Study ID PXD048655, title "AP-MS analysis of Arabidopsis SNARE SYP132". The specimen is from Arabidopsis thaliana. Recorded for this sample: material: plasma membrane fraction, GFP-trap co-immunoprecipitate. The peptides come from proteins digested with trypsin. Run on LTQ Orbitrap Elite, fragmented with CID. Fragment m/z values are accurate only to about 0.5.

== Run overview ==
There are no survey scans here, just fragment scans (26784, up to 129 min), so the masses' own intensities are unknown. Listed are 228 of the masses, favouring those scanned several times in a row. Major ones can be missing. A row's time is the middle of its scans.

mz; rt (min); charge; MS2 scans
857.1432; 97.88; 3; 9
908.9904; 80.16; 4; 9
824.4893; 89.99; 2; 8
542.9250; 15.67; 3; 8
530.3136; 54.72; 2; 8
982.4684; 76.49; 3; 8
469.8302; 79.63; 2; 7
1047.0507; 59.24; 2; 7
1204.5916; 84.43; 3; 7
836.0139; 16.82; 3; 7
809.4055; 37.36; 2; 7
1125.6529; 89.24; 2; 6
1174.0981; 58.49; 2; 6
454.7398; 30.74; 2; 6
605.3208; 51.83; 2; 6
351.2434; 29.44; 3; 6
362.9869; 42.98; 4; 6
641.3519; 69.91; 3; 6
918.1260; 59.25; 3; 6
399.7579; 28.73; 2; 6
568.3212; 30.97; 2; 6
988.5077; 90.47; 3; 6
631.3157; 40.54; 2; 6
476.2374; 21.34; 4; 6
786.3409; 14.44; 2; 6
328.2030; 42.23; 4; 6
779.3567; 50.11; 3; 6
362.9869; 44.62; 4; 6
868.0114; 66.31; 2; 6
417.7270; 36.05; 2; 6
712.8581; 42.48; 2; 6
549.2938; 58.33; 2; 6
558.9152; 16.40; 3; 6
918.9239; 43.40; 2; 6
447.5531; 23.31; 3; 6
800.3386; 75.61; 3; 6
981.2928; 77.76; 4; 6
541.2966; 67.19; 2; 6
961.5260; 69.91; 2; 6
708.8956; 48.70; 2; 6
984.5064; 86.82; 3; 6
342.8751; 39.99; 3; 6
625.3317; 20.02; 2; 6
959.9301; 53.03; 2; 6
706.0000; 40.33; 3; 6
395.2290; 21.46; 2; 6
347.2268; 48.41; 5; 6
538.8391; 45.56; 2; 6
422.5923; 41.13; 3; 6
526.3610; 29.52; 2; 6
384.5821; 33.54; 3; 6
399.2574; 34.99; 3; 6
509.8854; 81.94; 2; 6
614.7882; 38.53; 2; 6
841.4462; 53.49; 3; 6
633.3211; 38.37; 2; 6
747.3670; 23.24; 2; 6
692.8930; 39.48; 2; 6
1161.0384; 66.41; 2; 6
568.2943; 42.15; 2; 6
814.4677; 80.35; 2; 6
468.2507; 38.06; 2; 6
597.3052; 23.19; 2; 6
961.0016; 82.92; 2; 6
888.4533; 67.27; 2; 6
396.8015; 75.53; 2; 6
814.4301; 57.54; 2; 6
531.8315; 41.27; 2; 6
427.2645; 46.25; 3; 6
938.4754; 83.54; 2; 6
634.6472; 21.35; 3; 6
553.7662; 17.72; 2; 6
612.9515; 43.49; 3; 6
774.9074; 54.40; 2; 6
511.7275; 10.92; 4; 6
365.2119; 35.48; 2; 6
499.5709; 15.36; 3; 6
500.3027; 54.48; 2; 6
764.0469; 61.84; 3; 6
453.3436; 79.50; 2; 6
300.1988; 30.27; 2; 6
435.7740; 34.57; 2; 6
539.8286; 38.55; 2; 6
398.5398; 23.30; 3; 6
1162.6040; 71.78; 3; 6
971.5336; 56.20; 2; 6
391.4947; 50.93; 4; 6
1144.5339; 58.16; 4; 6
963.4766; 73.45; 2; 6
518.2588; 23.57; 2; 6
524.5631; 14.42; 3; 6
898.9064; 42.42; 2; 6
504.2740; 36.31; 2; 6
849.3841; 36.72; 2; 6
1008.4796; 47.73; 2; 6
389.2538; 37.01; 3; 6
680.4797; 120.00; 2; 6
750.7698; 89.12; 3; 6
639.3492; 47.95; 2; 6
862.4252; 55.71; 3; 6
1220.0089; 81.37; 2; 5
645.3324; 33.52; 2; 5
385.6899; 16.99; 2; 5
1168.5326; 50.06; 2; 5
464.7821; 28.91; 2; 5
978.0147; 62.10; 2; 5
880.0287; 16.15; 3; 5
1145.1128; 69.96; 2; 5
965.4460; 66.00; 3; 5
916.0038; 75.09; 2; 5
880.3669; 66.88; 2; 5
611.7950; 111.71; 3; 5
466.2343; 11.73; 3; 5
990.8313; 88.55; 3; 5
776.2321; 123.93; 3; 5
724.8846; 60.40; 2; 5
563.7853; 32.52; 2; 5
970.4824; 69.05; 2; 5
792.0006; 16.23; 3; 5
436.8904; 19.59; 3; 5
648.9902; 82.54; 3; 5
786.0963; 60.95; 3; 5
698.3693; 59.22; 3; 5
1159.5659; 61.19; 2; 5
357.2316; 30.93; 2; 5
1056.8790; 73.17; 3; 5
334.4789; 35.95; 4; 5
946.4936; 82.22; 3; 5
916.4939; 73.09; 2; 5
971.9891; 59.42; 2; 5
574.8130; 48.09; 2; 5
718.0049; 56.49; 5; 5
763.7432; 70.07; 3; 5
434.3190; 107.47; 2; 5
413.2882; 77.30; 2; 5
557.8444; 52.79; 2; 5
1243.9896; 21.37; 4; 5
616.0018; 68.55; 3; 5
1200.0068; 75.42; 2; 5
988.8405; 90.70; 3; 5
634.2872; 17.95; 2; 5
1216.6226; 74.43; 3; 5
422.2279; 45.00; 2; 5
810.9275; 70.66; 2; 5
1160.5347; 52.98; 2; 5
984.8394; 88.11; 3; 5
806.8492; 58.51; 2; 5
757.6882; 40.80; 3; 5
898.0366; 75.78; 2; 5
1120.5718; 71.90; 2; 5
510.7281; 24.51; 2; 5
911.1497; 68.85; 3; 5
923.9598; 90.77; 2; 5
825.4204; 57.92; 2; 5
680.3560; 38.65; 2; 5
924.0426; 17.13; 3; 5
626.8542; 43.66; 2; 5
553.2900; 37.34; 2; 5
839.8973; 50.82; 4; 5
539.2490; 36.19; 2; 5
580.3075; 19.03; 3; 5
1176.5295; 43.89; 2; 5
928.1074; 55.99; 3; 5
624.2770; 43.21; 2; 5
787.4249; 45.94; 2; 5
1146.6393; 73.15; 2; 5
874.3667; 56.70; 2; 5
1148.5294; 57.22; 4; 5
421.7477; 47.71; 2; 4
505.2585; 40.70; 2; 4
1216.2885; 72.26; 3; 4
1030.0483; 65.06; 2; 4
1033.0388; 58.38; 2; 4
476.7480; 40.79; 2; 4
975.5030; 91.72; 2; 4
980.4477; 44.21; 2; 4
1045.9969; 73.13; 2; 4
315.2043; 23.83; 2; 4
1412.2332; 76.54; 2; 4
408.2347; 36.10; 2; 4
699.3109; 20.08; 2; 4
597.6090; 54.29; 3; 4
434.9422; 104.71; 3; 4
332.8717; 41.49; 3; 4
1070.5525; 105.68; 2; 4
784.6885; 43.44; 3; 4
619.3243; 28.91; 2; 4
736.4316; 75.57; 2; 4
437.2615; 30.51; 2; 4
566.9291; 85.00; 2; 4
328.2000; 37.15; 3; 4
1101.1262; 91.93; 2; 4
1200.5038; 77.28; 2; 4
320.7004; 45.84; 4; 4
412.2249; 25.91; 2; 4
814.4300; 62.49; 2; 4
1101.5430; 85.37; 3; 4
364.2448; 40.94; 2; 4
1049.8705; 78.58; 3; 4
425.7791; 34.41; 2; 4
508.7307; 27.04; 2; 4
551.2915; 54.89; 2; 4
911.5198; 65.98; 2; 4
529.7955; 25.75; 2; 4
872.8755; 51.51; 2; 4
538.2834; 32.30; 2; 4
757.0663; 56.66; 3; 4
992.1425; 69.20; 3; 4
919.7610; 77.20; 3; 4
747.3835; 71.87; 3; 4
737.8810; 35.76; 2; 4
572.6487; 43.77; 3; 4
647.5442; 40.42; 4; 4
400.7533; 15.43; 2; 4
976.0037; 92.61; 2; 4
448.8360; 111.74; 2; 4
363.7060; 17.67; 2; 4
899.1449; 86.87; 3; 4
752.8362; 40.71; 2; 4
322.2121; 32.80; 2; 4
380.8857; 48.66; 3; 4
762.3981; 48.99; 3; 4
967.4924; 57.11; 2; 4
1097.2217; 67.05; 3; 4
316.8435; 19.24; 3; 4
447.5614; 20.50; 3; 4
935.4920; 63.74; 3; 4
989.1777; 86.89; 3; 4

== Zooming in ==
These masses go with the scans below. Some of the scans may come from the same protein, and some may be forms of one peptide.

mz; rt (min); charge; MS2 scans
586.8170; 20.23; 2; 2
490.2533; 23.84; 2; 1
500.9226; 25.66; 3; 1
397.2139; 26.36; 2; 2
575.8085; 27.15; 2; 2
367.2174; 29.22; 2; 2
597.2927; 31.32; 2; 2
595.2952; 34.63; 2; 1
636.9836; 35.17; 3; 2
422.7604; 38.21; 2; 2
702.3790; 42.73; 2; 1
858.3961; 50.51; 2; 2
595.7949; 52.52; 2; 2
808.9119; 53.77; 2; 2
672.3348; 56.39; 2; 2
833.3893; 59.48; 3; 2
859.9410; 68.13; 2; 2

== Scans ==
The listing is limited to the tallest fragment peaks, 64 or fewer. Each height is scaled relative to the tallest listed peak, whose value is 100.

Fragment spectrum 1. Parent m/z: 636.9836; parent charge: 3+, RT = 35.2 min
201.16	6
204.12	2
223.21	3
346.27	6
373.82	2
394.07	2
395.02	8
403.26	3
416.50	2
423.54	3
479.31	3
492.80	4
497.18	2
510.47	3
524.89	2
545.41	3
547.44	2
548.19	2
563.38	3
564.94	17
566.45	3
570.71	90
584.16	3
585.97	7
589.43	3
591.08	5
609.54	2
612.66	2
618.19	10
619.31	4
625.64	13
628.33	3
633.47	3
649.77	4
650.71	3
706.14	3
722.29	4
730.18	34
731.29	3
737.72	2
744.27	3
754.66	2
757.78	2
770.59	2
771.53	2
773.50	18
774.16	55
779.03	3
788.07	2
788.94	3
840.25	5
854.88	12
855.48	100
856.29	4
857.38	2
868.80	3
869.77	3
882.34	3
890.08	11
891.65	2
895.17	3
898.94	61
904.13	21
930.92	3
Assignment: LSYSC[+57.0215]EKGPVQDEVIGK
Confidence in the match: 99%
From: Protein translocase subunit SECA1, chloroplastic (SECA1, Q9SYI0)
Fragment assignments:
201.16	6	b(2)
204.12	2	y(2)
223.21	3	?
346.27	6	?
373.82	2	?
394.07	2	?
395.02	8	y(7)^2
403.26	3	?
416.50	2	?
423.54	3	?
479.31	3	?
492.80	4	y(9)^2
497.18	2	?
510.47	3	?
524.89	2	?
545.41	3	y(5)
547.44	2	?
548.19	2	?
563.38	3	?
564.94	17	?
566.45	3	?
570.71	90	y(15)^3
584.16	3	?
585.97	7	?
589.43	3	?
591.08	5	?
609.54	2	?
612.66	2	?
618.19	10	?
619.31	4	?
625.64	13	b(11)^2
628.33	3	?
633.47	3	?
649.77	4	?
650.71	3	?
706.14	3	?
722.29	4	b(6)-H2O
730.18	34	y(13)^2
731.29	3	?
737.72	2	?
744.27	3	?
754.66	2	?
757.78	2	?
770.59	2	?
771.53	2	?
773.50	18	y(14)^2
774.16	55	?
779.03	3	?
788.07	2	?
788.94	3	?
840.25	5	?
854.88	12	y(15)^2
855.48	100	?
856.29	4	?
857.38	2	?
868.80	3	?
869.77	3	?
882.34	3	?
890.08	11	?
891.65	2	?
895.17	3	?
898.94	61	?
904.13	21	?
930.92	3	?

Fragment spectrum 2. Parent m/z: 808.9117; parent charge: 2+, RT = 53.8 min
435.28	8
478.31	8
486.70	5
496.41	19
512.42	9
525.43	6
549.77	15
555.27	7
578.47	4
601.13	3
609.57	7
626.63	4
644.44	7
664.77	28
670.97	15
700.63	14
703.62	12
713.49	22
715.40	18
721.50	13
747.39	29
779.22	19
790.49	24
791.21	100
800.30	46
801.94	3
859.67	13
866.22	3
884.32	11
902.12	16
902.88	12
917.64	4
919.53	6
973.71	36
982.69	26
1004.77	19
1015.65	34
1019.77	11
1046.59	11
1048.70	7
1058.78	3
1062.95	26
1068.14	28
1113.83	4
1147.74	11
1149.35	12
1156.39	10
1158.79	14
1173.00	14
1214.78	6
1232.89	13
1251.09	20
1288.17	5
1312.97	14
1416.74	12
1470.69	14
Assignment: GITITSAATTTFW[+3.9949]DK
Confidence in the match: 40%
From: Elongation factor G, chloroplastic (CPEFG, Q9SI75), if the peptide is right
Fragment assignments:
435.28	8	y(3)-NH3
478.31	8	?
486.70	5	?
496.41	19	?
512.42	9	?
525.43	6	?
549.77	15	?
555.27	7	b(6)-H2O
578.47	4	?
601.13	3	?
609.57	7	?
626.63	4	?
644.44	7	b(7)
664.77	28	?
670.97	15	?
700.63	14	?
703.62	12	?
713.49	22	?
715.40	18	b(8)
721.50	13	?
747.39	29	?
779.22	19	?
790.49	24	?
791.21	100	?
800.30	46	precursor-H2O^2
801.94	3	?
859.67	13	?
866.22	3	?
884.32	11	y(7)-H2O
902.12	16	?
902.88	12	?
917.64	4	b(10)
919.53	6	?
973.71	36	y(8)
982.69	26	?
1004.77	19	?
1015.65	34	?
1019.77	11	?
1046.59	11	?
1048.70	7	?
1058.78	3	?
1062.95	26	?
1068.14	28	?
1113.83	4	?
1147.74	11	b(12)-H2O
1149.35	12	?
1156.39	10	?
1158.79	14	?
1173.00	14	?
1214.78	6	?
1232.89	13	?
1251.09	20	?
1288.17	5	?
1312.97	14	?
1416.74	12	?
1470.69	14	b(14)

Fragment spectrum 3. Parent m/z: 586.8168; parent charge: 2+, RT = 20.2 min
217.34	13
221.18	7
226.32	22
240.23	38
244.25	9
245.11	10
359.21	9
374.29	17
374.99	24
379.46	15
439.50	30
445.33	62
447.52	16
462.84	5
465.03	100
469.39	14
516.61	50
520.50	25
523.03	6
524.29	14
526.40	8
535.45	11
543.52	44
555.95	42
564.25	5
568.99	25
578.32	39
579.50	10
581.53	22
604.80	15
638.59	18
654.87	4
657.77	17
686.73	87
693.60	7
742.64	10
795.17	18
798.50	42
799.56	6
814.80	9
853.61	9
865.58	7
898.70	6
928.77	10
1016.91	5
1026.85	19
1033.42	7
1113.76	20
Assignment: DENKGLAAVQK
Confidence in the match: 99%
From: T1N6.22 protein (T1N6.22, Q9LQ75)
Fragment assignments:
217.34	13	a(2)
221.18	7	?
226.32	22	?
240.23	38	?
244.25	9	?
245.11	10	b(2)
359.21	9	b(3)
374.29	17	y(3)
374.99	24	?
379.46	15	?
439.50	30	?
445.33	62	y(4)
447.52	16	?
462.84	5	?
465.03	100	y(9)^2
469.39	14	b(4)-H2O
516.61	50	y(5)
520.50	25	?
523.03	6	?
524.29	14	?
526.40	8	b(5)-H2O
535.45	11	?
543.52	44	?
555.95	42	?
564.25	5	?
568.99	25	?
578.32	39	?
579.50	10	?
581.53	22	?
604.80	15	?
638.59	18	?
654.87	4	?
657.77	17	b(6)
686.73	87	y(7)
693.60	7	?
742.64	10	?
795.17	18	?
798.50	42	?
799.56	6	?
814.80	9	y(8)
853.61	9	?
865.58	7	?
898.70	6	b(9)
928.77	10	y(9)
1016.91	5	?
1026.85	19	b(10)
1033.42	7	?
1113.76	20	?

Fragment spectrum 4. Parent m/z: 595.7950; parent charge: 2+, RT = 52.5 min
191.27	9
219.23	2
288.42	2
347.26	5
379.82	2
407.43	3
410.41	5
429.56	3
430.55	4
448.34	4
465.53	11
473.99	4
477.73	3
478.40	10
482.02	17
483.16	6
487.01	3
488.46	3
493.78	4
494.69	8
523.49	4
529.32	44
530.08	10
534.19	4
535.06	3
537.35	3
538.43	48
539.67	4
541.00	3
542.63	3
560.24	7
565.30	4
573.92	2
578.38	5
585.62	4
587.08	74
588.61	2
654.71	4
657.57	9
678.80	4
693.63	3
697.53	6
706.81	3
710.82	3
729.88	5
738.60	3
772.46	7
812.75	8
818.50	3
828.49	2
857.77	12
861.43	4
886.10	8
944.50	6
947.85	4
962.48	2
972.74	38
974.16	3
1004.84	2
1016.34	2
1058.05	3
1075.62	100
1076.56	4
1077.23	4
Assignment: AFSLDYHLQP
Confidence in the match: 98%
From: Nudix hydrolase 23, chloroplastic (NUDT23, P93740)
Fragment assignments:
191.27	9	a(2)
219.23	2	b(2)
288.42	2	b(3)-H2O
347.26	5	?
379.82	2	?
407.43	3	?
410.41	5	?
429.56	3	?
430.55	4	?
448.34	4	?
465.53	11	b(8)-H2O^2
473.99	4	?
477.73	3	?
478.40	10	?
482.02	17	?
483.16	6	?
487.01	3	?
488.46	3	?
493.78	4	?
494.69	8	y(4)
523.49	4	?
529.32	44	?
530.08	10	?
534.19	4	?
535.06	3	?
537.35	3	?
538.43	48	b(9)^2
539.67	4	?
541.00	3	?
542.63	3	?
560.24	7	?
565.30	4	?
573.92	2	?
578.38	5	?
585.62	4	?
587.08	74	precursor-H2O^2
588.61	2	?
654.71	4	?
657.57	9	y(5)
678.80	4	?
693.63	3	?
697.53	6	b(6)
706.81	3	?
710.82	3	?
729.88	5	?
738.60	3	?
772.46	7	y(6)
812.75	8	?
818.50	3	?
828.49	2	?
857.77	12	?
861.43	4	?
886.10	8	?
944.50	6	?
947.85	4	?
962.48	2	?
972.74	38	y(8)
974.16	3	?
1004.84	2	?
1016.34	2	?
1058.05	3	?
1075.62	100	b(9)
1076.56	4	b(9) M+1
1077.23	4	?

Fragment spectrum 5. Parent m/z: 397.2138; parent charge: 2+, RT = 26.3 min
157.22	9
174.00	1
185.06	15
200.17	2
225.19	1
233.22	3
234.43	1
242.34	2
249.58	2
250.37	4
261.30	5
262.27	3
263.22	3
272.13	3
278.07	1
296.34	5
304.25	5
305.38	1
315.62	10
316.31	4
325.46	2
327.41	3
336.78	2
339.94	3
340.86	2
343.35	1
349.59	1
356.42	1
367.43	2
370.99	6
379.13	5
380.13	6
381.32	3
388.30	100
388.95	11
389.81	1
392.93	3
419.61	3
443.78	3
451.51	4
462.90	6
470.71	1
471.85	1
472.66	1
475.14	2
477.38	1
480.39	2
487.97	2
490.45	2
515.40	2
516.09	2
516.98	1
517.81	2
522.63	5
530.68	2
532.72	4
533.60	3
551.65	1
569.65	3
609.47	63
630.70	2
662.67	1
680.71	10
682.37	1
Assignment: IASAFER
Confidence in the match: 90%
From: Protein translocase subunit SECA1, chloroplastic (SECA1, Q9SYI0)
Fragment assignments:
157.22	9	a(2) or y(1)-H2O
174.00	1	?
185.06	15	b(2)
200.17	2	?
225.19	1	?
233.22	3	?
234.43	1	?
242.34	2	?
249.58	2	?
250.37	4	?
261.30	5	?
262.27	3	?
263.22	3	?
272.13	3	?
278.07	1	?
296.34	5	?
304.25	5	y(2)
305.38	1	?
315.62	10	?
316.31	4	?
325.46	2	?
327.41	3	?
336.78	2	?
339.94	3	?
340.86	2	?
343.35	1	?
349.59	1	?
356.42	1	?
367.43	2	?
370.99	6	?
379.13	5	?
380.13	6	?
381.32	3	?
388.30	100	precursor-H2O^2
388.95	11	?
389.81	1	?
392.93	3	?
419.61	3	?
443.78	3	?
451.51	4	y(3)
462.90	6	?
470.71	1	?
471.85	1	?
472.66	1	?
475.14	2	?
477.38	1	?
480.39	2	?
487.97	2	?
490.45	2	?
515.40	2	?
516.09	2	?
516.98	1	?
517.81	2	?
522.63	5	?
530.68	2	?
532.72	4	?
533.60	3	?
551.65	1	?
569.65	3	?
609.47	63	y(5)
630.70	2	?
662.67	1	?
680.71	10	y(6)
682.37	1	?

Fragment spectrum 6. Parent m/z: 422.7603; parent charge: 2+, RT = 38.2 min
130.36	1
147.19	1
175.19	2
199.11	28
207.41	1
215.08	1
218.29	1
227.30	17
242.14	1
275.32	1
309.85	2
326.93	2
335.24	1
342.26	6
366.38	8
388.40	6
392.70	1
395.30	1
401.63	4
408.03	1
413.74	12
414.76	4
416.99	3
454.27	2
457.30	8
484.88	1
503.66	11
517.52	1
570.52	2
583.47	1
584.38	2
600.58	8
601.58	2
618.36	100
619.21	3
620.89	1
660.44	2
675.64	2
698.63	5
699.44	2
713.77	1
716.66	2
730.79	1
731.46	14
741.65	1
Assignment: LLDDLKK
Confidence in the match: 99%
From: Protochlorophyllide reductase C, chloroplastic (PORC, O48741) (or a close relative)
Fragment assignments:
130.36	1	?
147.19	1	?
175.19	2	?
199.11	28	a(2)
207.41	1	?
215.08	1	?
218.29	1	?
227.30	17	b(2)
242.14	1	?
275.32	1	?
309.85	2	?
326.93	2	?
335.24	1	?
342.26	6	b(3)
366.38	8	y(6)^2
388.40	6	y(3)
392.70	1	?
395.30	1	?
401.63	4	?
408.03	1	?
413.74	12	precursor-H2O^2
414.76	4	?
416.99	3	?
454.27	2	?
457.30	8	b(4)
484.88	1	?
503.66	11	y(4)
517.52	1	?
570.52	2	?
583.47	1	?
584.38	2	?
600.58	8	y(5)-H2O
601.58	2	y(5)-H2O M+1
618.36	100	y(5)
619.21	3	y(5) M+1
620.89	1	?
660.44	2	?
675.64	2	?
698.63	5	b(6)
699.44	2	b(6) M+1
713.77	1	?
716.66	2	?
730.79	1	?
731.46	14	y(6)
741.65	1	?

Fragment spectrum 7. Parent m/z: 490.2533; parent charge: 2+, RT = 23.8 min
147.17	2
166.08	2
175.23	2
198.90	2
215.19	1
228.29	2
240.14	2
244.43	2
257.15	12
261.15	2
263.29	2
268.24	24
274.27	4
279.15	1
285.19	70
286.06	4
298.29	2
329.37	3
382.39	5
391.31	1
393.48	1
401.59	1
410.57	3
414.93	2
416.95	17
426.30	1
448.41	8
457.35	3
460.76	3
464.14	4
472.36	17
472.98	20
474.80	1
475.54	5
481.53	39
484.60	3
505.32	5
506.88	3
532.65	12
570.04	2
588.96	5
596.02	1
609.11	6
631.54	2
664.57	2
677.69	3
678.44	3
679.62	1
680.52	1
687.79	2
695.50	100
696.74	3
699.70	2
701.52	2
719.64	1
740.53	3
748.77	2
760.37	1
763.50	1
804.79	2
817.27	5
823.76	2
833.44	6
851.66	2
Assignment: FHYGTINK
Confidence in the match: 99%
From: Nudix hydrolase 23, chloroplastic (NUDT23, P93740)
Fragment assignments:
147.17	2	?
166.08	2	?
175.23	2	?
198.90	2	?
215.19	1	?
228.29	2	?
240.14	2	?
244.43	2	?
257.15	12	a(2)
261.15	2	y(2)
263.29	2	?
268.24	24	b(2)-NH3
274.27	4	?
279.15	1	?
285.19	70	b(2)
286.06	4	?
298.29	2	?
329.37	3	?
382.39	5	?
391.31	1	?
393.48	1	?
401.59	1	?
410.57	3	?
414.93	2	?
416.95	17	y(7)^2
426.30	1	?
448.41	8	b(3)
457.35	3	y(4)-H2O
460.76	3	?
464.14	4	?
472.36	17	?
472.98	20	?
474.80	1	?
475.54	5	y(4)
481.53	39	precursor-H2O^2
484.60	3	?
505.32	5	b(4)
506.88	3	?
532.65	12	y(5)
570.04	2	?
588.96	5	?
596.02	1	?
609.11	6	?
631.54	2	?
664.57	2	?
677.69	3	?
678.44	3	y(6)-NH3
679.62	1	y(6)-NH3 M+1
680.52	1	?
687.79	2	?
695.50	100	y(6)
696.74	3	?
699.70	2	?
701.52	2	?
719.64	1	?
740.53	3	?
748.77	2	?
760.37	1	?
763.50	1	?
804.79	2	?
817.27	5	?
823.76	2	?
833.44	6	b(7)
851.66	2	?

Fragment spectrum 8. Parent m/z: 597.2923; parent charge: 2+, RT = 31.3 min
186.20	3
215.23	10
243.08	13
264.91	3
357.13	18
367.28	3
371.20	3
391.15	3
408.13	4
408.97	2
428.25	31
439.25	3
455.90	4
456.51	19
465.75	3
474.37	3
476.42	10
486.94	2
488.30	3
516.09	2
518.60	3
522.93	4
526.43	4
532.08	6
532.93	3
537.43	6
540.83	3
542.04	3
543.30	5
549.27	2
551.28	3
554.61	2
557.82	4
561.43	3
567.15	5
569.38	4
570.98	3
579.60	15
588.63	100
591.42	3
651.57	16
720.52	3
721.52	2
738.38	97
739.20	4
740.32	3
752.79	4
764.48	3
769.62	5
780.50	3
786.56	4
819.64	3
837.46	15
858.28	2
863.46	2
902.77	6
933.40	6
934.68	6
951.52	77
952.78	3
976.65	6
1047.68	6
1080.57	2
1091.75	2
Assignment: LENVSNEW[+3.9949]AK
Confidence in the match: 90%
From: T1N6.22 protein (T1N6.22, Q9LQ75)
Fragment assignments:
186.20	3	?
215.23	10	a(2)
243.08	13	b(2)
264.91	3	?
357.13	18	b(3)
367.28	3	?
371.20	3	?
391.15	3	?
408.13	4	?
408.97	2	?
428.25	31	a(4)
439.25	3	b(4)-NH3
455.90	4	?
456.51	19	b(4)
465.75	3	?
474.37	3	?
476.42	10	y(8)^2
486.94	2	?
488.30	3	?
516.09	2	?
518.60	3	?
522.93	4	?
526.43	4	b(5)-NH3
532.08	6	?
532.93	3	?
537.43	6	y(4)
540.83	3	?
542.04	3	?
543.30	5	b(5)
549.27	2	?
551.28	3	?
554.61	2	?
557.82	4	?
561.43	3	?
567.15	5	?
569.38	4	?
570.98	3	?
579.60	15	?
588.63	100	precursor-H2O^2
591.42	3	?
651.57	16	y(5)
720.52	3	y(6)-H2O
721.52	2	?
738.38	97	y(6)
739.20	4	y(6) M+1
740.32	3	?
752.79	4	?
764.48	3	?
769.62	5	?
780.50	3	?
786.56	4	b(7)
819.64	3	y(7)-H2O
837.46	15	y(7)
858.28	2	?
863.46	2	?
902.77	6	?
933.40	6	?
934.68	6	?
951.52	77	y(8)
952.78	3	?
976.65	6	b(8)
1047.68	6	b(9)
1080.57	2	y(9)
1091.75	2	?

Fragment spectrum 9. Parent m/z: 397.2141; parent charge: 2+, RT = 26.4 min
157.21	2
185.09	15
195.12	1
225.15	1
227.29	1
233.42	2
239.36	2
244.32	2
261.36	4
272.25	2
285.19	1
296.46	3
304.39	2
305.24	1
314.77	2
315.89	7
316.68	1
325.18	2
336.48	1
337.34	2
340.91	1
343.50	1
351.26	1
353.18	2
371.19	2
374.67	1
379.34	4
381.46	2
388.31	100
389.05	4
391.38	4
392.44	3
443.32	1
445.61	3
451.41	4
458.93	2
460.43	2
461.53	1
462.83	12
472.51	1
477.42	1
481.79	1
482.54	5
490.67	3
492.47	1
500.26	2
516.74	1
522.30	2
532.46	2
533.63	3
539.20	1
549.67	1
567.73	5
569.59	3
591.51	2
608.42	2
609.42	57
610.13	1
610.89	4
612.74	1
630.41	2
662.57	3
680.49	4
Same precursor as scan 5 and at about the same time. The peaks in common include scan 5's b(2), y(2), y(3), y(5) and y(6).
Assignment: IASAFER
Confidence in the match: 90%
From: Protein translocase subunit SECA1, chloroplastic (SECA1, Q9SYI0)
Fragment assignments:
157.21	2	?
185.09	15	b(2)
195.12	1	?
225.15	1	?
227.29	1	?
233.42	2	?
239.36	2	?
244.32	2	?
261.36	4	?
272.25	2	?
285.19	1	?
296.46	3	?
304.39	2	y(2)
305.24	1	?
314.77	2	?
315.89	7	?
316.68	1	?
325.18	2	?
336.48	1	?
337.34	2	?
340.91	1	?
343.50	1	?
351.26	1	?
353.18	2	?
371.19	2	?
374.67	1	?
379.34	4	?
381.46	2	?
388.31	100	precursor-H2O^2
389.05	4	?
391.38	4	?
392.44	3	?
443.32	1	?
445.61	3	?
451.41	4	y(3)
458.93	2	?
460.43	2	?
461.53	1	?
462.83	12	?
472.51	1	?
477.42	1	?
481.79	1	?
482.54	5	?
490.67	3	?
492.47	1	?
500.26	2	?
516.74	1	?
522.30	2	y(4)
532.46	2	?
533.63	3	?
539.20	1	?
549.67	1	?
567.73	5	?
569.59	3	?
591.51	2	?
608.42	2	?
609.42	57	y(5)
610.13	1	?
610.89	4	?
612.74	1	?
630.41	2	?
662.57	3	y(6)-H2O
680.49	4	y(6)

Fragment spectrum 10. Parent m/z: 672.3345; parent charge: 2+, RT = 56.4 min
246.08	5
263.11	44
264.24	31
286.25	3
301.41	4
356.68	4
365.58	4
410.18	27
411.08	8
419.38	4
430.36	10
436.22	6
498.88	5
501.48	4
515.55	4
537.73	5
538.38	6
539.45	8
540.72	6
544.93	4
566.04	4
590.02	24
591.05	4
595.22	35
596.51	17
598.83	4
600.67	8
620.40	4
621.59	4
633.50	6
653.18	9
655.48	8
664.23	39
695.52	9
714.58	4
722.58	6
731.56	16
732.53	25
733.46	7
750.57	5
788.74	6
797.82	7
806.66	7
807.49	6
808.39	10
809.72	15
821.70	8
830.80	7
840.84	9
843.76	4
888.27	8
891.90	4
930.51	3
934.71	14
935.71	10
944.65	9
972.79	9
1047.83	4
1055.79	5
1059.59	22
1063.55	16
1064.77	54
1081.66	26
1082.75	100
Assignment: EGVSYNVGKFPF
Confidence in the match: 99%
From: Dihydrolipoyl dehydrogenase 2, mitochondrial (LPD2, Q9M5K2)
Fragment assignments:
246.08	5	?
263.11	44	y(2)
264.24	31	?
286.25	3	b(3)
301.41	4	?
356.68	4	?
365.58	4	?
410.18	27	y(3)
411.08	8	y(3) M+1
419.38	4	?
430.36	10	?
436.22	6	?
498.88	5	?
501.48	4	?
515.55	4	?
537.73	5	?
538.38	6	y(4)
539.45	8	?
540.72	6	?
544.93	4	?
566.04	4	?
590.02	24	b(11)^2
591.05	4	?
595.22	35	y(5)
596.51	17	?
598.83	4	?
600.67	8	?
620.40	4	?
621.59	4	?
633.50	6	?
653.18	9	?
655.48	8	?
664.23	39	precursor-NH3^2
695.52	9	?
714.58	4	?
722.58	6	?
731.56	16	?
732.53	25	?
733.46	7	?
750.57	5	?
788.74	6	?
797.82	7	?
806.66	7	?
807.49	6	?
808.39	10	y(7)
809.72	15	?
821.70	8	?
830.80	7	?
840.84	9	?
843.76	4	?
888.27	8	?
891.90	4	?
930.51	3	?
934.71	14	?
935.71	10	?
944.65	9	?
972.79	9	?
1047.83	4	?
1055.79	5	?
1059.59	22	?
1063.55	16	b(10)-H2O
1064.77	54	?
1081.66	26	b(10)
1082.75	100	?

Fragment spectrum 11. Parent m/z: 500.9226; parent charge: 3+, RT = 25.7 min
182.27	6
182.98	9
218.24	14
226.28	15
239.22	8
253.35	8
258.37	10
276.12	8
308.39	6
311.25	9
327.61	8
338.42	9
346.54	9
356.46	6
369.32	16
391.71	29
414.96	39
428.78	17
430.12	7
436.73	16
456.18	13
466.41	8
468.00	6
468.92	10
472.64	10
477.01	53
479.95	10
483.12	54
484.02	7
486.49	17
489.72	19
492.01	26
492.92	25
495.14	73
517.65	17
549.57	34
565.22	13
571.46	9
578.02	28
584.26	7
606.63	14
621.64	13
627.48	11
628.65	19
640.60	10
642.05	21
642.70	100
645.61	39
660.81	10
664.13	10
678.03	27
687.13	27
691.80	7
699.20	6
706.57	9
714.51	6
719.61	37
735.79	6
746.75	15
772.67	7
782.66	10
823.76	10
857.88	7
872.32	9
Assignment: RW[+3.9949]SDGLHQAVEAK
Confidence in the match: 75%
From: Protein translocase subunit SECA1, chloroplastic (SECA1, Q9SYI0), if the peptide is right
Fragment assignments:
182.27	6	?
182.98	9	?
218.24	14	y(2)
226.28	15	?
239.22	8	?
253.35	8	?
258.37	10	?
276.12	8	?
308.39	6	?
311.25	9	?
327.61	8	?
338.42	9	?
346.54	9	?
356.46	6	?
369.32	16	?
391.71	29	?
414.96	39	?
428.78	17	b(7)^2 or b(11)^3
430.12	7	?
436.73	16	?
456.18	13	?
466.41	8	?
468.00	6	y(9)-H2O^2
468.92	10	?
472.64	10	?
477.01	53	y(9)^2
479.95	10	?
483.12	54	?
484.02	7	?
486.49	17	?
489.72	19	?
492.01	26	?
492.92	25	?
495.14	73	precursor-H2O^3
517.65	17	y(5)
549.57	34	b(4)
565.22	13	?
571.46	9	?
578.02	28	y(11)^2 or b(10)^2
584.26	7	?
606.63	14	b(5)
621.64	13	?
627.48	11	?
628.65	19	?
640.60	10	?
642.05	21	?
642.70	100	b(11)^2
645.61	39	y(6)
660.81	10	?
664.13	10	?
678.03	27	b(12)^2
687.13	27	?
691.80	7	?
699.20	6	?
706.57	9	?
714.51	6	?
719.61	37	b(6)
735.79	6	?
746.75	15	?
772.67	7	?
782.66	10	y(7)
823.76	10	?
857.88	7	?
872.32	9	?

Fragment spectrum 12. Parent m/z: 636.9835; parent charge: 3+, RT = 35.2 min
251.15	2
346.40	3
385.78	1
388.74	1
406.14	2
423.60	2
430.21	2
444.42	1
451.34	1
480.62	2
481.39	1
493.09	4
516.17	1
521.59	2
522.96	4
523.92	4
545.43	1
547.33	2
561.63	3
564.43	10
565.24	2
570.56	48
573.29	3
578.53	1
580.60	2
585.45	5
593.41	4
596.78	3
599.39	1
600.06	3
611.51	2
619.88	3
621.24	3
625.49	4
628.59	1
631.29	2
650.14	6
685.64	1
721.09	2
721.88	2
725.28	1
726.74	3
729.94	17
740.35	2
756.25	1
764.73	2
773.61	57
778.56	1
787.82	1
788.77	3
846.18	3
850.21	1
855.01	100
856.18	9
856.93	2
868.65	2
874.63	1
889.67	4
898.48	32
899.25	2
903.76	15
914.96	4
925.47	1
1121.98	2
The same precursor as scan 1 and at about the same time. The peaks in common include that scan's b(11)^2, y(9)^2, y(13)^2, y(14)^2, y(15)^2 and y(15)^3.
Assignment: LSYSC[+57.0215]EKGPVQDEVIGK
Confidence in the match: 99%
From: Protein translocase subunit SECA1, chloroplastic (SECA1, Q9SYI0)
Fragment assignments:
251.15	2	?
346.40	3	?
385.78	1	?
388.74	1	?
406.14	2	?
423.60	2	?
430.21	2	?
444.42	1	?
451.34	1	?
480.62	2	?
481.39	1	?
493.09	4	y(9)^2
516.17	1	?
521.59	2	?
522.96	4	?
523.92	4	?
545.43	1	?
547.33	2	?
561.63	3	?
564.43	10	y(15)-H2O^3
565.24	2	?
570.56	48	y(15)^3
573.29	3	?
578.53	1	?
580.60	2	?
585.45	5	y(11)^2
593.41	4	?
596.78	3	?
599.39	1	?
600.06	3	?
611.51	2	?
619.88	3	?
621.24	3	?
625.49	4	b(11)^2
628.59	1	?
631.29	2	?
650.14	6	y(12)^2
685.64	1	?
721.09	2	?
721.88	2	?
725.28	1	?
726.74	3	?
729.94	17	y(13)^2
740.35	2	b(6)
756.25	1	?
764.73	2	?
773.61	57	y(14)^2
778.56	1	?
787.82	1	?
788.77	3	?
846.18	3	?
850.21	1	?
855.01	100	y(15)^2
856.18	9	?
856.93	2	?
868.65	2	?
874.63	1	?
889.67	4	?
898.48	32	y(16)^2
899.25	2	?
903.76	15	?
914.96	4	?
925.47	1	?
1121.98	2	?

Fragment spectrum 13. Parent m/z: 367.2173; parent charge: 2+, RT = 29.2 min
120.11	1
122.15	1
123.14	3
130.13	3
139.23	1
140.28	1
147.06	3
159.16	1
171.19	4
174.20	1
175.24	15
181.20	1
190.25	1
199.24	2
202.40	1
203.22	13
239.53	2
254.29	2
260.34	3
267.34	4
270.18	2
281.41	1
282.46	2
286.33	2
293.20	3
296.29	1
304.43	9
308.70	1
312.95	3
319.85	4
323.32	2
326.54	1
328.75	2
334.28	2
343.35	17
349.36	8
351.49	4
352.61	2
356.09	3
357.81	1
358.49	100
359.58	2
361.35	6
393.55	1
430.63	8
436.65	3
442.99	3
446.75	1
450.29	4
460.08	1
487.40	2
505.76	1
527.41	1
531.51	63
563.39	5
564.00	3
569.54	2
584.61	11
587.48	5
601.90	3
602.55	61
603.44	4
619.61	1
Assignment: MATGLIK
Confidence in the match: 95%
From: Elongation factor G, chloroplastic (CPEFG, Q9SI75)
Fragment assignments:
120.11	1	?
122.15	1	?
123.14	3	?
130.13	3	?
139.23	1	?
140.28	1	?
147.06	3	?
159.16	1	?
171.19	4	?
174.20	1	?
175.24	15	a(2)
181.20	1	?
190.25	1	?
199.24	2	?
202.40	1	?
203.22	13	b(2)
239.53	2	?
254.29	2	?
260.34	3	y(2)
267.34	4	?
270.18	2	?
281.41	1	?
282.46	2	?
286.33	2	?
293.20	3	?
296.29	1	?
304.43	9	b(3)
308.70	1	?
312.95	3	?
319.85	4	?
323.32	2	?
326.54	1	?
328.75	2	?
334.28	2	?
343.35	17	b(4)-H2O
349.36	8	?
351.49	4	?
352.61	2	?
356.09	3	?
357.81	1	?
358.49	100	precursor-H2O^2
359.58	2	?
361.35	6	b(4)
393.55	1	?
430.63	8	?
436.65	3	?
442.99	3	?
446.75	1	?
450.29	4	?
460.08	1	?
487.40	2	?
505.76	1	?
527.41	1	?
531.51	63	y(5)
563.39	5	?
564.00	3	?
569.54	2	?
584.61	11	y(6)-H2O
587.48	5	b(6)
601.90	3	?
602.55	61	y(6)
603.44	4	y(6) M+1
619.61	1	?

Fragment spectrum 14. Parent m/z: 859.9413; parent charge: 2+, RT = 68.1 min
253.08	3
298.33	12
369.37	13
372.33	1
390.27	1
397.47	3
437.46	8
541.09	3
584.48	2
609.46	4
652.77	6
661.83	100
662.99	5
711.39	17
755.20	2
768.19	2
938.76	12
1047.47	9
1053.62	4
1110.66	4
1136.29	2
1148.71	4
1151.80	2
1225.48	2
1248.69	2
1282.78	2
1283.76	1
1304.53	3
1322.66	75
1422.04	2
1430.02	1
Assignment: LALVPN[+0.9840]GDPSGLFFDR
Confidence in the match: 99%
From: T1N6.22 protein (T1N6.22, Q9LQ75)
Fragment assignments:
253.08	3	?
298.33	12	b(3)
369.37	13	a(4)
372.33	1	?
390.27	1	?
397.47	3	b(4)
437.46	8	y(3)
541.09	3	?
584.48	2	y(4)
609.46	4	b(6)
652.77	6	?
661.83	100	y(12)^2
662.99	5	?
711.39	17	y(13)^2
755.20	2	?
768.19	2	?
938.76	12	y(8)
1047.47	9	?
1053.62	4	y(9)
1110.66	4	y(10)
1136.29	2	?
1148.71	4	?
1151.80	2	?
1225.48	2	?
1248.69	2	?
1282.78	2	b(13)
1283.76	1	b(13) M+1
1304.53	3	y(12)-H2O
1322.66	75	y(12)
1422.04	2	?
1430.02	1	?

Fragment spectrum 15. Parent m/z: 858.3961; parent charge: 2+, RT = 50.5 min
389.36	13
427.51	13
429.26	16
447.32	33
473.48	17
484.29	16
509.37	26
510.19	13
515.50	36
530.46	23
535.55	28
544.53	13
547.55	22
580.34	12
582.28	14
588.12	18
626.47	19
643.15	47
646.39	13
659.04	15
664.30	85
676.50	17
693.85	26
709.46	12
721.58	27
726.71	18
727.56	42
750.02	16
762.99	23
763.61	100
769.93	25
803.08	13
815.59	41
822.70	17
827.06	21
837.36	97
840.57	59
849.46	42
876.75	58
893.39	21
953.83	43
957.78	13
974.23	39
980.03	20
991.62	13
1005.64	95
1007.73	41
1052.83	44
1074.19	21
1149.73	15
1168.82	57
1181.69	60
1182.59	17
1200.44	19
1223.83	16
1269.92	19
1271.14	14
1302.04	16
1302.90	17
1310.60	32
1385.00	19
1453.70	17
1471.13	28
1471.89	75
Assignment: IMSDTYEIVEEC[+57.0215]VK
Confidence in the match: 99%
From: T1N6.22 protein (T1N6.22, Q9LQ75)
Fragment assignments:
389.36	13	y(3)-NH3
427.51	13	?
429.26	16	b(4)-H2O
447.32	33	b(4)
473.48	17	?
484.29	16	?
509.37	26	?
510.19	13	?
515.50	36	?
530.46	23	b(5)-H2O
535.55	28	y(4)
544.53	13	?
547.55	22	?
580.34	12	?
582.28	14	?
588.12	18	?
626.47	19	?
643.15	47	?
646.39	13	?
659.04	15	?
664.30	85	y(5)
676.50	17	?
693.85	26	?
709.46	12	?
721.58	27	?
726.71	18	?
727.56	42	?
750.02	16	?
762.99	23	?
763.61	100	y(6)
769.93	25	?
803.08	13	?
815.59	41	?
822.70	17	?
827.06	21	?
837.36	97	?
840.57	59	b(7)
849.46	42	precursor-H2O^2
876.75	58	y(7)
893.39	21	?
953.83	43	b(8)
957.78	13	?
974.23	39	?
980.03	20	?
991.62	13	?
1005.64	95	y(8)
1007.73	41	?
1052.83	44	b(9)
1074.19	21	?
1149.73	15	?
1168.82	57	y(9)
1181.69	60	b(10)
1182.59	17	b(10) M+1
1200.44	19	?
1223.83	16	?
1269.92	19	y(10)
1271.14	14	?
1302.04	16	?
1302.90	17	?
1310.60	32	b(11)
1385.00	19	y(11)
1453.70	17	?
1471.13	28	?
1471.89	75	y(12)

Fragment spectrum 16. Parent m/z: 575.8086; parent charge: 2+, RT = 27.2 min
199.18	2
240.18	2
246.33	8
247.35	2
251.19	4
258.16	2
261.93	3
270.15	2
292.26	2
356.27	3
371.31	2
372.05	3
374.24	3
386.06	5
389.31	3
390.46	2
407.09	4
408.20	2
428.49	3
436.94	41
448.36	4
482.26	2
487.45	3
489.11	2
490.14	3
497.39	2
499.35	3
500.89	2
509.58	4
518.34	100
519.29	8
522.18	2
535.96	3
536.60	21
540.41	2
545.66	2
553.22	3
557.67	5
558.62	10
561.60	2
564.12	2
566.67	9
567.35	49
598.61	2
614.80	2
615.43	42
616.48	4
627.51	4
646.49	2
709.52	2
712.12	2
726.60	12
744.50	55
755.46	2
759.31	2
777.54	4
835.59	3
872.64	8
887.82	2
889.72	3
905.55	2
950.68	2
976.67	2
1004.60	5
Assignment: DYKEGALQVK
Confidence in the match: 99%
From: T1N6.22 protein (T1N6.22, Q9LQ75)
Fragment assignments:
199.18	2	?
240.18	2	?
246.33	8	y(2)
247.35	2	?
251.19	4	a(2)
258.16	2	?
261.93	3	?
270.15	2	?
292.26	2	?
356.27	3	y(3)-H2O
371.31	2	?
372.05	3	?
374.24	3	y(3)
386.06	5	?
389.31	3	b(3)-H2O
390.46	2	?
407.09	4	b(3)
408.20	2	?
428.49	3	?
436.94	41	y(8)^2
448.36	4	?
482.26	2	?
487.45	3	y(4)
489.11	2	?
490.14	3	?
497.39	2	?
499.35	3	?
500.89	2	?
509.58	4	?
518.34	100	b(4)-H2O or y(9)^2
519.29	8	?
522.18	2	?
535.96	3	?
536.60	21	b(4)
540.41	2	?
545.66	2	?
553.22	3	?
557.67	5	?
558.62	10	y(5)
561.60	2	?
564.12	2	?
566.67	9	precursor-H2O^2
567.35	49	?
598.61	2	?
614.80	2	?
615.43	42	y(6)
616.48	4	y(6) M+1
627.51	4	?
646.49	2	?
709.52	2	?
712.12	2	?
726.60	12	y(7)-H2O
744.50	55	y(7)
755.46	2	?
759.31	2	?
777.54	4	b(7)
835.59	3	?
872.64	8	y(8)
887.82	2	?
889.72	3	?
905.55	2	b(8)
950.68	2	?
976.67	2	?
1004.60	5	b(9)

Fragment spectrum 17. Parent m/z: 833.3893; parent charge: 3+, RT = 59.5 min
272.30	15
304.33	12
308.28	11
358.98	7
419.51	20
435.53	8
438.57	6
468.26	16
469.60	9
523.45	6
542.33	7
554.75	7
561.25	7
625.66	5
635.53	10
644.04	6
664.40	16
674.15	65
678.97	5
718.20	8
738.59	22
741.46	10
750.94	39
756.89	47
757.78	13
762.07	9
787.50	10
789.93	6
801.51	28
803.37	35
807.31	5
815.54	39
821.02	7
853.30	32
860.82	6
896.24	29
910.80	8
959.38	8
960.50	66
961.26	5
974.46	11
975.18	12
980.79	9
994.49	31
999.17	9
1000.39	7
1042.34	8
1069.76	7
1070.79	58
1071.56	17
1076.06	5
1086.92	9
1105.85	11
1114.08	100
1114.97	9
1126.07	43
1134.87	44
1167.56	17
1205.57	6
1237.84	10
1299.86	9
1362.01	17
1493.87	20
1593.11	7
Assignment: TEQGYEDAEEILDVKDLYDPR
Confidence in the match: 99%
From: Protein translocase subunit SECA1, chloroplastic (SECA1, Q9SYI0)
Fragment assignments:
272.30	15	y(2)
304.33	12	?
308.28	11	?
358.98	7	b(3)
419.51	20	?
435.53	8	?
438.57	6	?
468.26	16	?
469.60	9	?
523.45	6	?
542.33	7	?
554.75	7	?
561.25	7	b(5)-H2O
625.66	5	?
635.53	10	?
644.04	6	?
664.40	16	?
674.15	65	y(11)^2
678.97	5	?
718.20	8	?
738.59	22	y(12)^2 or b(13)-H2O^2
741.46	10	?
750.94	39	?
756.89	47	y(19)^3
757.78	13	?
762.07	9	?
787.50	10	?
789.93	6	?
801.51	28	?
803.37	35	y(13)^2
807.31	5	?
815.54	39	?
821.02	7	?
853.30	32	?
860.82	6	b(15)^2
896.24	29	y(15)^2
910.80	8	?
959.38	8	?
960.50	66	y(16)^2
961.26	5	?
974.46	11	?
975.18	12	b(17)^2
980.79	9	?
994.49	31	?
999.17	9	?
1000.39	7	?
1042.34	8	y(17)^2
1069.76	7	?
1070.79	58	y(18)^2
1071.56	17	?
1076.06	5	?
1086.92	9	?
1105.85	11	?
1114.08	100	b(19)^2
1114.97	9	?
1126.07	43	?
1134.87	44	y(19)^2
1167.56	17	?
1205.57	6	?
1237.84	10	?
1299.86	9	?
1362.01	17	?
1493.87	20	b(13)
1593.11	7	?

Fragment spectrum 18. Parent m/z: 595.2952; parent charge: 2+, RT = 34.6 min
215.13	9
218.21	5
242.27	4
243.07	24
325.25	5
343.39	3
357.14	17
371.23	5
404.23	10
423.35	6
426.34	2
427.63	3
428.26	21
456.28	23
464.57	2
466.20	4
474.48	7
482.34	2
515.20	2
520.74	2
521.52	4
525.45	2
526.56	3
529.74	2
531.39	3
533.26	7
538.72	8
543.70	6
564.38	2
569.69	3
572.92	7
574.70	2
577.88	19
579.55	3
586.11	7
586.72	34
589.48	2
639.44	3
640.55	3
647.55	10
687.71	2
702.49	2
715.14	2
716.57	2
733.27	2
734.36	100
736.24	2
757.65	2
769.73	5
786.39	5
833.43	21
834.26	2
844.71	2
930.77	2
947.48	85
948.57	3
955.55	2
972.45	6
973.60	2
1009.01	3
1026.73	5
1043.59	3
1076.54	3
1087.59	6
Compared with scan 8, this peptide measures about 3.99 Da lighter. Recurring here: scan 8's b(2), b(3), b(4) and b(7). Shifted by that mass: scan 8's b(8) to 972.45, b(9) to 1043.59, y(4) to 533.26, y(6) to 734.36, y(7) to 833.43.
Assignment: LENVSNEWAK
Confidence in the match: 99%
From: T1N6.22 protein (T1N6.22, Q9LQ75)
Fragment assignments:
215.13	9	a(2)
218.21	5	y(2)
242.27	4	?
243.07	24	b(2)
325.25	5	?
343.39	3	?
357.14	17	b(3)
371.23	5	?
404.23	10	y(3)
423.35	6	?
426.34	2	?
427.63	3	?
428.26	21	a(4)
456.28	23	b(4)
464.57	2	?
466.20	4	?
474.48	7	?
482.34	2	?
515.20	2	?
520.74	2	?
521.52	4	?
525.45	2	?
526.56	3	?
529.74	2	?
531.39	3	?
533.26	7	y(4)
538.72	8	y(9)^2
543.70	6	?
564.38	2	?
569.69	3	?
572.92	7	?
574.70	2	?
577.88	19	?
579.55	3	?
586.11	7	?
586.72	34	precursor-H2O^2
589.48	2	?
639.44	3	?
640.55	3	?
647.55	10	?
687.71	2	?
702.49	2	?
715.14	2	?
716.57	2	?
733.27	2	?
734.36	100	y(6)
736.24	2	?
757.65	2	?
769.73	5	?
786.39	5	b(7)
833.43	21	y(7)
834.26	2	y(7) M+1
844.71	2	?
930.77	2	?
947.48	85	y(8)
948.57	3	y(8) M+1
955.55	2	?
972.45	6	b(8)
973.60	2	b(8) M+1
1009.01	3	?
1026.73	5	?
1043.59	3	b(9)
1076.54	3	y(9)
1087.59	6	?

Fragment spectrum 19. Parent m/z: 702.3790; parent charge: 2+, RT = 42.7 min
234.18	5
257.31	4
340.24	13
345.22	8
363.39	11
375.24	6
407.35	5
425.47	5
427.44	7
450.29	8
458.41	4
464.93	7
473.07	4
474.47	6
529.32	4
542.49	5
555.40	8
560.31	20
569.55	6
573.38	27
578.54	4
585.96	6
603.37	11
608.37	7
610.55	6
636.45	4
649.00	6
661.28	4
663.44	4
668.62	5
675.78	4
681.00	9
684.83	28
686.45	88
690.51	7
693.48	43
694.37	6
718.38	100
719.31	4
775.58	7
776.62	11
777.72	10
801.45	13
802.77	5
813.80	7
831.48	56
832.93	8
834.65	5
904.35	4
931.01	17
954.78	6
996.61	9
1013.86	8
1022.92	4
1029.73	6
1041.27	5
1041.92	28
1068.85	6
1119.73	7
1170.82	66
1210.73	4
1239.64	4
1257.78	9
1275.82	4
Assignment: AFRVEDLPIESK
Confidence in the match: 99%
From: Protein translocase subunit SECA1, chloroplastic (SECA1, Q9SYI0)
Fragment assignments:
234.18	5	y(2)
257.31	4	?
340.24	13	?
345.22	8	y(3)-H2O
363.39	11	y(3)
375.24	6	b(3)
407.35	5	?
425.47	5	?
427.44	7	?
450.29	8	?
458.41	4	?
464.93	7	?
473.07	4	?
474.47	6	b(4)
529.32	4	?
542.49	5	?
555.40	8	y(5)-H2O
560.31	20	?
569.55	6	?
573.38	27	y(5)
578.54	4	?
585.96	6	?
603.37	11	b(5)
608.37	7	?
610.55	6	?
636.45	4	?
649.00	6	?
661.28	4	?
663.44	4	?
668.62	5	?
675.78	4	?
681.00	9	?
684.83	28	?
686.45	88	y(6)
690.51	7	?
693.48	43	precursor-H2O^2
694.37	6	?
718.38	100	b(6)
719.31	4	b(6) M+1
775.58	7	?
776.62	11	?
777.72	10	?
801.45	13	y(7)
802.77	5	?
813.80	7	?
831.48	56	b(7)
832.93	8	?
834.65	5	?
904.35	4	?
931.01	17	?
954.78	6	?
996.61	9	?
1013.86	8	?
1022.92	4	?
1029.73	6	y(9)
1041.27	5	?
1041.92	28	?
1068.85	6	?
1119.73	7	?
1170.82	66	b(10)
1210.73	4	?
1239.64	4	b(11)-H2O
1257.78	9	b(11)
1275.82	4	?

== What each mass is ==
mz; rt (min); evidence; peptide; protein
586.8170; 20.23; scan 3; DENKGLAAVQK; T1N6.22
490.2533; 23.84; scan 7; FHYGTINK; NUDT23
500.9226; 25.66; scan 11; RW[+3.9949]SDGLHQAVEAK (uncertain); SECA1, if the peptide is right
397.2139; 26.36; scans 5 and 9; IASAFER; SECA1
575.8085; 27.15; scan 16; DYKEGALQVK; T1N6.22
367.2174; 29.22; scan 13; MATGLIK; CPEFG
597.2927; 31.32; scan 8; LENVSNEW[+3.9949]AK; T1N6.22
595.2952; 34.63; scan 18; LENVSNEWAK; T1N6.22
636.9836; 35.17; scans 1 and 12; LSYSC[+57.0215]EKGPVQDEVIGK; SECA1
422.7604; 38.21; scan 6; LLDDLKK; PORC (or a close relative)
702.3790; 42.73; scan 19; AFRVEDLPIESK; SECA1
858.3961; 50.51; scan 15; IMSDTYEIVEEC[+57.0215]VK; T1N6.22
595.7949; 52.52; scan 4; AFSLDYHLQP; NUDT23
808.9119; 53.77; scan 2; GITITSAATTTFW[+3.9949]DK (only a guess); CPEFG, if the peptide is right
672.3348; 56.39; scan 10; EGVSYNVGKFPF; LPD2
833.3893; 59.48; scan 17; TEQGYEDAEEILDVKDLYDPR; SECA1
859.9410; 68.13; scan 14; LALVPN[+0.9840]GDPSGLFFDR; T1N6.22

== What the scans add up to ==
- Scans 1, 5, 9, 12, 17 and 19: 4 peptides of Protein translocase subunit SECA1, chloroplastic (SECA1, Q9SYI0). These scans cover residues 316-322, 338-358, 656-672 and 756-767 of its 1022 residues. Scan 11 may belong here too.
- Scans 3, 8, 14, 15, 16 and 18: 5 peptides of T1N6.22 protein (T1N6.22, Q9LQ75). These scans cover residues 67-77, 151-164, 199-208, 232-241 and 304-319 of its 325 residues.
- Scans 4 and 7: 2 peptides of Nudix hydrolase 23, chloroplastic (NUDT23, P93740). These scans cover residues 253-260 and 271-280 of its 280 residues.